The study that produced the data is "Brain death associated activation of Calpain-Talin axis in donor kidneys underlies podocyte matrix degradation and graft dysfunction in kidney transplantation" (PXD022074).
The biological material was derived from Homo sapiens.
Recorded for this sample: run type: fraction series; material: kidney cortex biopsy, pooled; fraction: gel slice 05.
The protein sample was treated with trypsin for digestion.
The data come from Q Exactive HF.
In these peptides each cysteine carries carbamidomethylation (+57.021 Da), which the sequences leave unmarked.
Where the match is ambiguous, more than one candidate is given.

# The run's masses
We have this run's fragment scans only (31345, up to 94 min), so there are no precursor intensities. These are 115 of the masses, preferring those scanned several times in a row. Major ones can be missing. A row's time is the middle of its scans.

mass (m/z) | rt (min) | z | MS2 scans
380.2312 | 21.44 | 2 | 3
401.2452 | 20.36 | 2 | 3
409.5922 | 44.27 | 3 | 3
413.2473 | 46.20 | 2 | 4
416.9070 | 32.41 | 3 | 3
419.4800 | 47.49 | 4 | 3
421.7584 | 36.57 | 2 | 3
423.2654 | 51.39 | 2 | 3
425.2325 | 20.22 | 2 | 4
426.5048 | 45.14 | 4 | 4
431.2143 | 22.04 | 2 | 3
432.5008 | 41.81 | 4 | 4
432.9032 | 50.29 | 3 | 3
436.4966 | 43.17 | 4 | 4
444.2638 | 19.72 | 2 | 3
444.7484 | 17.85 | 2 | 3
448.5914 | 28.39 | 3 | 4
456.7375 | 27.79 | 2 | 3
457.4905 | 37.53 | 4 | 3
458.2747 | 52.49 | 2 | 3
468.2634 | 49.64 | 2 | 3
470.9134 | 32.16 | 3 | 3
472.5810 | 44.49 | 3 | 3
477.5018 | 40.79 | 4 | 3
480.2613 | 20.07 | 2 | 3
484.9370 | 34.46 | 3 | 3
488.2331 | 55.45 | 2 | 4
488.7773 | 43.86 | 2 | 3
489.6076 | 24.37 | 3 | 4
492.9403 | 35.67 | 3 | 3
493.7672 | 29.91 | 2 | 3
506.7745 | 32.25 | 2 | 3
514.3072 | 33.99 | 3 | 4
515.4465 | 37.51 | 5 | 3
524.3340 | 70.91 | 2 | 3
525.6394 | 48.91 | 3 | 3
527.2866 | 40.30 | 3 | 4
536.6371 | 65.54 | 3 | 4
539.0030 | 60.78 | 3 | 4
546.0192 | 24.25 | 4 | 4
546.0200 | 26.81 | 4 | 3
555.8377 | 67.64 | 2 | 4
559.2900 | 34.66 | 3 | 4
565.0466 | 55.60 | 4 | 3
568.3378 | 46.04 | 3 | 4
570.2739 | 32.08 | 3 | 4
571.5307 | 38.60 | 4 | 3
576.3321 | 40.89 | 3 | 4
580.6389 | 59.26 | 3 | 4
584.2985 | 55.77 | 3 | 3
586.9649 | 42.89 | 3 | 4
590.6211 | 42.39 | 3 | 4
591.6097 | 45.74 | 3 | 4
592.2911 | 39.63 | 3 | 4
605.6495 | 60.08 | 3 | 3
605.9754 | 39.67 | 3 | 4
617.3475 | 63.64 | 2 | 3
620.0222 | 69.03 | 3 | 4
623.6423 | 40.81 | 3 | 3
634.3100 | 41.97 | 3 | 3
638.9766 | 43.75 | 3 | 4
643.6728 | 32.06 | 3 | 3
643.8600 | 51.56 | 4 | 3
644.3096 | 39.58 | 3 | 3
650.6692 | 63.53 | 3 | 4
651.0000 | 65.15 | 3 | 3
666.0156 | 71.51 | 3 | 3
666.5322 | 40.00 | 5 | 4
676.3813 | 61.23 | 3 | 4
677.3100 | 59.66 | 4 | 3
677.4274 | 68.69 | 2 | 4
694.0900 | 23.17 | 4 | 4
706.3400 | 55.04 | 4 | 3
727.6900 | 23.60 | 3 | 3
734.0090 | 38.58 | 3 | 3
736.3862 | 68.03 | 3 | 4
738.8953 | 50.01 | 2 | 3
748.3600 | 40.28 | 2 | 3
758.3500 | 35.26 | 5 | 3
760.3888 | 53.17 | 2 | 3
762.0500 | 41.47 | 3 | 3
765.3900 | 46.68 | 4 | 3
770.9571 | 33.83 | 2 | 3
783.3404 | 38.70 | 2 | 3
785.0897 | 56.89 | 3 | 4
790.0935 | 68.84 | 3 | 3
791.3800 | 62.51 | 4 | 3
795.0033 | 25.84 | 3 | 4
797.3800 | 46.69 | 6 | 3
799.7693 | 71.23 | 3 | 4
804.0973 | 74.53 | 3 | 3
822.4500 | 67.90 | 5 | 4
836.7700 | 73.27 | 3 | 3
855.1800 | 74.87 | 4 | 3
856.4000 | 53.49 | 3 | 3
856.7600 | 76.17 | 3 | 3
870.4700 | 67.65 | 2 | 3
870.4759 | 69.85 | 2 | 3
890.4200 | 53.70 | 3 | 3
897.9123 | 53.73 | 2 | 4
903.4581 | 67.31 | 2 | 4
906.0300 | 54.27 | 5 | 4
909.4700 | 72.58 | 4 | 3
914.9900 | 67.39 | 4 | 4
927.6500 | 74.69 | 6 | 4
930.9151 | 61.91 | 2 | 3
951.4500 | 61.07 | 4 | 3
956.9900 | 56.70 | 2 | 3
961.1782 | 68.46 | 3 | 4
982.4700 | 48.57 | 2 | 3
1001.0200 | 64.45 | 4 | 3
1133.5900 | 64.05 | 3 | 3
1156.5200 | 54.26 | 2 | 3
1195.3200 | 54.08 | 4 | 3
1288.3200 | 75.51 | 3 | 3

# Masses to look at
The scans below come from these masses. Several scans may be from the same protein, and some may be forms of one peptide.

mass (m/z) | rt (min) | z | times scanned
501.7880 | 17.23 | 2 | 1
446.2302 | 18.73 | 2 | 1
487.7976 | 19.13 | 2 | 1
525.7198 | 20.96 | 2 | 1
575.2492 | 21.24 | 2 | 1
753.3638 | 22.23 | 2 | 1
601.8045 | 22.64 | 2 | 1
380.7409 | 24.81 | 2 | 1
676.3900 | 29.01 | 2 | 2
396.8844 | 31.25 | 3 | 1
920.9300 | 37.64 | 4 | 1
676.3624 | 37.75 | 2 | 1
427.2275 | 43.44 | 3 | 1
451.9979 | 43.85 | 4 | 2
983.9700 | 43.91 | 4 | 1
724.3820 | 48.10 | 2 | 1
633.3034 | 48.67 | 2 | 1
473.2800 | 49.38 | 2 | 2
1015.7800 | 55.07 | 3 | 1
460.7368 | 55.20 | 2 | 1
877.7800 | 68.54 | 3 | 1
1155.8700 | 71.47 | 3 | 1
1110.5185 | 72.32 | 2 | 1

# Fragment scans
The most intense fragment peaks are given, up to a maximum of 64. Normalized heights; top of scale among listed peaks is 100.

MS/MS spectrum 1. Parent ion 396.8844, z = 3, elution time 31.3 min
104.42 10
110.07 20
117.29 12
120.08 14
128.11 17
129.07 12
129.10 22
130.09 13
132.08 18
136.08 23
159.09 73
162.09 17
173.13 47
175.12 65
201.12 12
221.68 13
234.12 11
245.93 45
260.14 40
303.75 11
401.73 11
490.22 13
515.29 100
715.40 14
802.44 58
ID: VTWSTVPKDR, probability 0.99
Interpreted peaks: immonium W at 159.09 | a2 at 173.13 | y1 at 175.12 | b2 at 201.12 | y7^2+ at 401.73 | y4 at 515.29 | y6 at 715.40 | y7 at 802.44

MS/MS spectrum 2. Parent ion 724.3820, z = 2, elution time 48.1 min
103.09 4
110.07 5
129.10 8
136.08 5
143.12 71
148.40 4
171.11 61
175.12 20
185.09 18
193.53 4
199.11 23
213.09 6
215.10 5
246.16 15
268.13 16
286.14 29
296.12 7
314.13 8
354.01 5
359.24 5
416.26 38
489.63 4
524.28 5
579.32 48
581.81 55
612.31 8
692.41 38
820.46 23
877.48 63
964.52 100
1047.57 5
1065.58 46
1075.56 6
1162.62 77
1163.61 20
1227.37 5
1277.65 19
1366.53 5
ID: AVDPTSGQLYGLAR, probability 0.99
Interpreted peaks: immonium Y at 136.08 | a2 at 143.12 | b2 at 171.11 | y1 at 175.12 | DP-28 internal at 185.09 | PT internal at 199.11 | DP internal at 213.09 | VD internal at 215.10 | y2 at 246.16 | b3-18 at 268.13 | b3 at 286.14 | DPT-18 internal at 296.12 | DPT internal at 314.13 | y3 at 359.24 | y4 at 416.26 | y10-18^2+ at 524.28 | y5 at 579.32 | y11^2+ at 581.81 | y6 at 692.41 | y7 at 820.46 | y8 at 877.48 | y9 at 964.52 | y10 at 1065.58 | y11 at 1162.62 | y12 at 1277.65

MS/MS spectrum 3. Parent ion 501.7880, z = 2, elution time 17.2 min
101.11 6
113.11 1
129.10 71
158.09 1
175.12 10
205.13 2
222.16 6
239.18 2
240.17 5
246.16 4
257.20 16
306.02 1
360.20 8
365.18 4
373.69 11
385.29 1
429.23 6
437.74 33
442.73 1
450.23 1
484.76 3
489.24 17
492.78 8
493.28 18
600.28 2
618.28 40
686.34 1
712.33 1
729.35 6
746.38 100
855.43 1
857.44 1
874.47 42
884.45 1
ID: KKQGTDAVR, probability 0.90
Interpreted peaks: a1 at 101.11 | y1-17 at 158.09 | y1 at 175.12 | b2-18 at 239.18 | b2-17 at 240.17 | b2 at 257.20 | y7-17^2+ at 365.18 | y7^2+ at 373.69 | y8-17^2+ at 429.23 | y8^2+ at 437.74 | precursor-18^2+ at 492.78 | precursor-17^2+ at 493.28 | y7-17 at 729.35 | y7 at 746.38 | y8-17 at 857.44 | y8 at 874.47

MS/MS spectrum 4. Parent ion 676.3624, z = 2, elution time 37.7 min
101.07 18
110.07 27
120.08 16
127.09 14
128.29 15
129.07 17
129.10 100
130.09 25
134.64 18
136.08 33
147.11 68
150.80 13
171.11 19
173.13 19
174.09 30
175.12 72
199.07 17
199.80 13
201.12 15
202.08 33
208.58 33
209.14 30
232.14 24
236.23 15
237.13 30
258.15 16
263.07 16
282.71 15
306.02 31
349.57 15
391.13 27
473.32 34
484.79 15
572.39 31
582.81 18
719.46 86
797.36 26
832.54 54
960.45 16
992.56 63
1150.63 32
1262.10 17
ID: NSGTCLFVAVKR, probability 0.99
Interpreted peaks: immonium F at 120.08 | a2 at 174.09 | y1 at 175.12 | b2 at 202.08 | y4 at 473.32 | y5 at 572.39 | y6 at 719.46 | y7 at 832.54 | y8 at 992.56 | y10 at 1150.63

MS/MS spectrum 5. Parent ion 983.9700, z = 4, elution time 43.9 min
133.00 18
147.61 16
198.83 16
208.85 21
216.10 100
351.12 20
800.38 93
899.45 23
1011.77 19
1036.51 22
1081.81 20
ID: SQVSSISGGQSDQGYGSKDELIKDDAEIHVPEEQAAR at M+2, probability 0.50; else none of these, probability 0.50
Interpreted peaks: b2 at 216.10 | y7 at 800.38 | y8 at 899.45 | y9 at 1036.51

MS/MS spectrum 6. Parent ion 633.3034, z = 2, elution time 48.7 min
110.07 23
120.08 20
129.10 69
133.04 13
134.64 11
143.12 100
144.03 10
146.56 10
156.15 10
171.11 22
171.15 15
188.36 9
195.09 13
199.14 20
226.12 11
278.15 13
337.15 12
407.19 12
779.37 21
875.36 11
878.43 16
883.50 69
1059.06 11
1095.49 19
ID: AVGCVSWVEMK, probability 0.99
Interpreted peaks: y1-18 at 129.10 | immonium C(cam) at 133.04 | a2 at 143.12 | b2 at 171.11 | y2 at 278.15 | y3 at 407.19 | y6 at 779.37 | y7 at 878.43 | y9 at 1095.49

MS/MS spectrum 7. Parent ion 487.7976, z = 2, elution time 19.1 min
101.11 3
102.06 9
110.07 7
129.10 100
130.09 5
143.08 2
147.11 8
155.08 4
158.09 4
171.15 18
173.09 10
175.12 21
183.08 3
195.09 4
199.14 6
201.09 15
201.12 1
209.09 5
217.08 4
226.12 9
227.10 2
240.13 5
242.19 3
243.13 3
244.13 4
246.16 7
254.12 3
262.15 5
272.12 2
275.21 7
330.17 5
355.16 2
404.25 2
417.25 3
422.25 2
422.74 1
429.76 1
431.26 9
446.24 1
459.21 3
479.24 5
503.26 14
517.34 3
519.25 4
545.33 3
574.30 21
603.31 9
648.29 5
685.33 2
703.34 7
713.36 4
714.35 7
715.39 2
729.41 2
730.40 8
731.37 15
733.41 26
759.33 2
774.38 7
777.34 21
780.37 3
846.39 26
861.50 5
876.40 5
ID: IKSELEKK, probability 0.80; else LKTDLEKK, probability 0.10
The fragments do not clearly separate these candidates.
Interpreted peaks (best match): immonium K at 101.11 | immonium E at 102.06 | y1-18 at 129.10 | y1-17 at 130.09 | y1 at 147.11 | b2 at 242.19 | y2 at 275.21 | y3 at 404.25 | y7-18^2+ at 422.25 | y7-17^2+ at 422.74 | y7^2+ at 431.26 | y4 at 517.34 | y6-18 at 715.39 | y6 at 733.41 | y7 at 861.50

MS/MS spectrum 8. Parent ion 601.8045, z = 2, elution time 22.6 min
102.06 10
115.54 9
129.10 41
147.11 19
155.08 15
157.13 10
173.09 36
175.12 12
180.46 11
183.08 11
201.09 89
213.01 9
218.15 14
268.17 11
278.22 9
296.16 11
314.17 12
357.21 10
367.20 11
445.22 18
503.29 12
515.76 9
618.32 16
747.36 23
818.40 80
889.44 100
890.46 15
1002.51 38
ID: EALAAEDREAK, probability 0.99
Interpreted peaks: a1 at 102.06 | y1-18 at 129.10 | y1 at 147.11 | a2 at 173.09 | b2-18 at 183.08 | b2 at 201.09 | y2 at 218.15 | b3-18 at 296.16 | b3 at 314.17 | b4-18 at 367.20 | y8^2+ at 445.22 | y4 at 503.29 | y5 at 618.32 | y6 at 747.36 | y7 at 818.40 | y8 at 889.44 | y9 at 1002.51

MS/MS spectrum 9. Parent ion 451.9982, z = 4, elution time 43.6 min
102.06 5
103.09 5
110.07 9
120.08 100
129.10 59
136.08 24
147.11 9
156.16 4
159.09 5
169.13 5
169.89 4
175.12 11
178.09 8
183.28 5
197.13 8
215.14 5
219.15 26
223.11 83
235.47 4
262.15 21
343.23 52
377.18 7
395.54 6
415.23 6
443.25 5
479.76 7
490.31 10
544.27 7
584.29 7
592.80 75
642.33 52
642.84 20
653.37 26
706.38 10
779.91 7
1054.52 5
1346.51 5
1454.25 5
ID: FVFKVPEEERLQQR, probability 0.99
Interpreted peaks: immonium E at 102.06 | immonium F at 120.08 | VP-28 internal at 169.13 | y1 at 175.12 | VP internal at 197.13 | a2 at 219.15 | y9^3+ at 395.54 | y6^2+ at 415.23 | y7^2+ at 479.76 | y8^2+ at 544.27 | y9-17^2+ at 584.29 | y9^2+ at 592.80 | y10^2+ at 642.33 | y11^2+ at 706.38 | y12^2+ at 779.91

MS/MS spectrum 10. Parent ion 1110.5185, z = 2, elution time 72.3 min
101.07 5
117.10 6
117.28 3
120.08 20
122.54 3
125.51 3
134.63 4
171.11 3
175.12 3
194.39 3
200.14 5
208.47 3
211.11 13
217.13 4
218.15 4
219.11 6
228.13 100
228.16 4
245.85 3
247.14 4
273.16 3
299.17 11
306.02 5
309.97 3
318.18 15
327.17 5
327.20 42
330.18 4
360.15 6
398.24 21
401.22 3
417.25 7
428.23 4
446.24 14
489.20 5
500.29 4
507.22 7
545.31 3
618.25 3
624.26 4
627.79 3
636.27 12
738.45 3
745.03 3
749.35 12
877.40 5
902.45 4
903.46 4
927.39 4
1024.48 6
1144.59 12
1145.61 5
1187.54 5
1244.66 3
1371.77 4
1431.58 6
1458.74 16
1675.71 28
ID: VQVAFPFDEYFQIECEAK, probability 0.99
Interpreted peaks: immonium Q at 101.07 | immonium F at 120.08 | VA internal at 171.11 | a2 at 200.14 | b2-17 at 211.11 | y2 at 218.15 | AF internal at 219.11 | b2 at 228.13 | QVA internal at 299.17 | VAF internal at 318.18 | b3 at 327.20 | PFD internal at 360.15 | b4 at 398.24 | QVAF internal at 446.24 | PFDE internal at 489.20 | y4 at 507.22 | b5 at 545.31 | y5-18 at 618.25 | y5 at 636.27 | y6 at 749.35 | y7 at 877.40 | y8 at 1024.48 | y9 at 1187.54 | y11 at 1431.58 | y13 at 1675.71

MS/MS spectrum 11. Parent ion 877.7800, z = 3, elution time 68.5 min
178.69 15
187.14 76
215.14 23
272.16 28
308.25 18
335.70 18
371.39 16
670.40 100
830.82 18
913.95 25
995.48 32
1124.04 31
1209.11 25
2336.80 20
ID: TLGLGSLYGENDLLDLDGDPLRER, probability 0.90
Interpreted peaks: a2 at 187.14 | b2 at 215.14 | b3 at 272.16 | y5^2+ at 335.70 | y5 at 670.40 | y16^2+ at 913.95 | y17^2+ at 995.48 | y20^2+ at 1124.04

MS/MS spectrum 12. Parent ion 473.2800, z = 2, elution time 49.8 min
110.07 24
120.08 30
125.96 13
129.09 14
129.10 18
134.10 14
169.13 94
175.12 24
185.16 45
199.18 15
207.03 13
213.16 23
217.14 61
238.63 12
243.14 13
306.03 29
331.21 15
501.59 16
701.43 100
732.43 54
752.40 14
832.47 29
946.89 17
ID: LMGSILGVR, probability 0.80; else none of these, probability 0.20
Interpreted peaks: y1 at 175.12 | a2 at 217.14 | y3 at 331.21 | y7 at 701.43 | y8 at 832.47

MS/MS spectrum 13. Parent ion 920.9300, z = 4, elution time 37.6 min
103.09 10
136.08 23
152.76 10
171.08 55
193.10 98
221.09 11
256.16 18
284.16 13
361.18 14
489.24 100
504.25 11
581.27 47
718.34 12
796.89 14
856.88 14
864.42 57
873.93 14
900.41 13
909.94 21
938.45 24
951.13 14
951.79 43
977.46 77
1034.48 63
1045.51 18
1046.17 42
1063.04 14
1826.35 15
ID: unassigned

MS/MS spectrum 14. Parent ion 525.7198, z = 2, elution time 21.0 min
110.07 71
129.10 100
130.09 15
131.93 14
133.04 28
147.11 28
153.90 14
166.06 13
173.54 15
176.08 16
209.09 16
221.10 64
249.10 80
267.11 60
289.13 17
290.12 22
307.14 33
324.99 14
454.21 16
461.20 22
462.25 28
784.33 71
ID: EHSENFCK, probability 0.99
Interpreted peaks: immonium H at 110.07 | y1-18 at 129.10 | y1-17 at 130.09 | immonium C(cam) at 133.04 | y1 at 147.11 | b2-18 at 249.10 | b2 at 267.11 | y2-18 at 289.13 | y2-17 at 290.12 | y2 at 307.14 | y3 at 454.21 | y7^2+ at 461.20 | y6 at 784.33

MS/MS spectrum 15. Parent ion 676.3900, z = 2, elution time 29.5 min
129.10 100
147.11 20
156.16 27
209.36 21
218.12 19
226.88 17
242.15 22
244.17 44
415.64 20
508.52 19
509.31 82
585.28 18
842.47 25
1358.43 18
ID: KAISNLTNPPAPK at M+1, probability 0.90
Interpreted peaks: y1-18 at 129.10 | y1 at 147.11 | y2 at 244.17 | y5 at 509.31 | b8 at 842.47

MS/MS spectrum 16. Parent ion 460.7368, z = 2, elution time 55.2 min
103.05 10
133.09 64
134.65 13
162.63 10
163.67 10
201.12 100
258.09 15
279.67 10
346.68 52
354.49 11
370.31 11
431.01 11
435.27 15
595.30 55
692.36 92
ID: DIPCIFR, probability 0.98
Interpreted peaks: a2 at 201.12 | PC internal at 258.09 | y5^2+ at 346.68 | y3 at 435.27 | y4 at 595.30 | y5 at 692.36

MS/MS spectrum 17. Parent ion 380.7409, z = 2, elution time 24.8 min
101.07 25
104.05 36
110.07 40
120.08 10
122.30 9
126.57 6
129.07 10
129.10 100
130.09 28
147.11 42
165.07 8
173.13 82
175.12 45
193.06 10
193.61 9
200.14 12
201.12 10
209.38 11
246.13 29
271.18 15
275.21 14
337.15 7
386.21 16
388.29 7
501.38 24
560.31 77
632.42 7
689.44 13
ID: AGMLLKK, probability 0.99
Interpreted peaks: a2 at 101.07 | immonium M at 104.05 | b2 at 129.07 | y1-18 at 129.10 | y1-17 at 130.09 | y1 at 147.11 | y2 at 275.21 | y3 at 388.29 | y4 at 501.38 | y5 at 632.42 | y6 at 689.44

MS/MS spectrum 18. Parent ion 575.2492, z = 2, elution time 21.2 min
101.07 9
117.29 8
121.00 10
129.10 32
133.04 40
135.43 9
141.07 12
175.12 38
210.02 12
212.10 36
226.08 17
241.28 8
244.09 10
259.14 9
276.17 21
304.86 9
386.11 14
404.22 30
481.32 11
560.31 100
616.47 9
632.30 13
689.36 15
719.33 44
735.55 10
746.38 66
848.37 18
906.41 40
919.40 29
ID: ENCGEGVQTR, probability 0.99
Interpreted peaks: immonium Q at 101.07 | immonium C(cam) at 133.04 | y1 at 175.12 | b2-18 at 226.08 | b2 at 244.09 | y2-17 at 259.14 | y2 at 276.17 | b3-18 at 386.11 | y3 at 404.22 | y5 at 560.31 | y6 at 689.36 | y7 at 746.38 | y8 at 906.41

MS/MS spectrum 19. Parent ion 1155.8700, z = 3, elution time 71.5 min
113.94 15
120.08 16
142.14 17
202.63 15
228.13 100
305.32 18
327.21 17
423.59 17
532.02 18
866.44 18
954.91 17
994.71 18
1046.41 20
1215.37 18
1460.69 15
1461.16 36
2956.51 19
ID: VQVAFPFDEYFQIECEAKGN[+0.9840]PEPTFSWTK, probability 0.40; else VQVAFPFDEYFQ[+0.9840]IECEAKGNPEPTFSWTK, probability 0.20; else none of these, probability 0.40
Interpreted peaks (best match): immonium F at 120.08 | b2 at 228.13 | b3 at 327.21 | y7 at 866.44 | y24^2+ at 1461.16

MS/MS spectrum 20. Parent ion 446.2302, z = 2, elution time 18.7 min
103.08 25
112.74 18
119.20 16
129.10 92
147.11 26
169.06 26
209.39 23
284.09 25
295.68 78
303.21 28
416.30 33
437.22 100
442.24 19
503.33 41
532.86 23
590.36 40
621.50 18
ID: EGDSSIRK, probability 0.99
Interpreted peaks: y1-18 at 129.10 | y1 at 147.11 | b2-18 at 169.06 | b3-18 at 284.09 | y5^2+ at 295.68 | y2 at 303.21 | y3 at 416.30 | precursor-18^2+ at 437.22 | y4 at 503.33 | y5 at 590.36

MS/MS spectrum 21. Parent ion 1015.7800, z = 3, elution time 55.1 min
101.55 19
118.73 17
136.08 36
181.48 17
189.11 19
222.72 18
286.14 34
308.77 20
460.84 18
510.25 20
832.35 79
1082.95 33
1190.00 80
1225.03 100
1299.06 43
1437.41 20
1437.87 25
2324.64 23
ID: GDLYFAN[+0.9840]VEEKDSRNDYCCFAAFPR, probability 0.40; else GDLYFANVEEKDSRNDYCCFAAFPR at M+1, probability 0.20; else none of these, probability 0.40
The 1 Da shift has two readings: isotope or deamidation.
Interpreted peaks (best match): immonium Y at 136.08 | b3 at 286.14 | y13^2+ at 832.35 | y17^2+ at 1082.95 | y19^2+ at 1190.00 | y21^2+ at 1299.06

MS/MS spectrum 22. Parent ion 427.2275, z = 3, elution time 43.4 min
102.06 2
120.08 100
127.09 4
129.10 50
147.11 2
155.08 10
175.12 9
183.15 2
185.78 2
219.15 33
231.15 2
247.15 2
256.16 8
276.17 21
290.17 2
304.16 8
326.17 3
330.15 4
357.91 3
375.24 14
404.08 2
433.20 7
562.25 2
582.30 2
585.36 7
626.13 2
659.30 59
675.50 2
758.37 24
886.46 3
ID: FVFKVPEEER, probability 0.99
Interpreted peaks: immonium E at 102.06 | immonium F at 120.08 | y1 at 175.12 | a2 at 219.15 | b2 at 247.15 | FK internal at 276.17 | y2 at 304.16 | VPE internal at 326.17 | y5^2+ at 330.15 | VFK internal at 375.24 | y3 at 433.20 | y4 at 562.25 | y5 at 659.30 | y6 at 758.37 | y7 at 886.46

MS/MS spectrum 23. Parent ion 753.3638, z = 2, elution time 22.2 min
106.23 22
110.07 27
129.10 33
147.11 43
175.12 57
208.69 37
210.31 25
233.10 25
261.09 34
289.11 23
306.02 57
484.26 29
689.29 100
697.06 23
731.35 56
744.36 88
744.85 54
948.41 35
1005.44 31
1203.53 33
ID: SSNLRGECTPTQR, probability 0.99
Interpreted peaks: y1 at 175.12 | b3 at 289.11 | y4-17 at 484.26 | b7 at 744.36 | precursor-17^2+ at 744.85 | y8 at 948.41 | b9 at 1005.44 | b11 at 1203.53

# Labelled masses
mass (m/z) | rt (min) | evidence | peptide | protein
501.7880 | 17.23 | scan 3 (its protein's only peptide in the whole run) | KKQGTDAVR | OSTF1 (rests on one peptide)
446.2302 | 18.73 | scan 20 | EGDSSIRK | THSD7A
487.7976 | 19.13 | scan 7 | IKSELEKK (uncertain) | CDC42BPB, if the peptide is right
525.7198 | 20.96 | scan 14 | EHSENFCK | CDC42BPB
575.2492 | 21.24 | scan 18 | ENCGEGVQTR | THSD7A
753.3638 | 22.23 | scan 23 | SSNLRGECTPTQR | NUP210
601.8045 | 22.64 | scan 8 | EALAAEDREAK | TRIP11
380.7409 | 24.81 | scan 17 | AGMLLKK | DENND4C
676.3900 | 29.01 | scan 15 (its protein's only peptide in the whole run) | KAISNLTNPPAPK at M+1 | CLCNKB (or a close relative) (rests on one peptide)
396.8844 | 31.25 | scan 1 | VTWSTVPKDR | CHL1
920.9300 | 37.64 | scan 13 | unlabelled | -
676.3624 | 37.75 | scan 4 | NSGTCLFVAVKR | CDC42BPB
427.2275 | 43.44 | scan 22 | FVFKVPEEER | CDC42BPB
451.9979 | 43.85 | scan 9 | FVFKVPEEERLQQR | CDC42BPB
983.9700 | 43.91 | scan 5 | SQVSSISGGQSDQGYGSKDELIKDDAEIHVPEEQAAR at M+2 (uncertain) | DENND4C, if the peptide is right
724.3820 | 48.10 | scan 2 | AVDPTSGQLYGLAR | NUP210
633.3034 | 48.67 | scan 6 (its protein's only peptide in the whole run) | AVGCVSWVEMK | CLCNKB (or a close relative) (rests on one peptide)
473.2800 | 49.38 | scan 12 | LMGSILGVR (uncertain) | TRIP11, if the peptide is right
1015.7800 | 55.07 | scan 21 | GDLYFAN[+0.9840]VEEKDSRNDYCCFAAFPR (only a guess) | CHL1, if the peptide is right
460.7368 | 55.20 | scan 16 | DIPCIFR | CDC42BPB (or a close relative)
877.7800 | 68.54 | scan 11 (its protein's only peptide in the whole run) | TLGLGSLYGENDLLDLDGDPLRER | ARHGEF11 (rests on one peptide)
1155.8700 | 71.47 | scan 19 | VQVAFPFDEYFQIECEAKGN[+0.9840]PEPTFSWTK (only a guess) | CHL1, if the peptide is right
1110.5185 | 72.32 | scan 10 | VQVAFPFDEYFQIECEAK | CHL1

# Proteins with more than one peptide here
- Scans 1 and 10: 2 peptides of Neural cell adhesion molecule L1-like protein (CHL1, O00533). These scans cover residues 43-60 and 828-837 of its 1208 residues. Scans 19 and 21 may belong here too.
- Scans 2 and 23: 2 peptides of Nuclear pore membrane glycoprotein 210 (NUP210, Q8TEM1). These scans cover residues 1259-1272 and 1585-1597 of its 1887 residues.
- Scans 4, 9, 14, 16 and 22: 5 peptides of Serine/threonine-protein kinase MRCK beta (CDC42BPB, Q9Y5S2). These scans cover residues 648-655, 1171-1177, 1339-1350 and 1556-1569 of its 1711 residues. 1 of the peptides could also come from a close relative. Scan 7 may belong here too.
- Scans 6 and 15: 2 peptides of Chloride channel protein ClC-Kb (CLCNKB, P51801). These scans cover residues 664-687 of its 687 residues. Each could also come from a close relative.
- Scans 18 and 20: 2 peptides of Thrombospondin type-1 domain-containing protein 7A (THSD7A, Q9UPZ6). These scans cover residues 789-796 and 1116-1125 of its 1657 residues.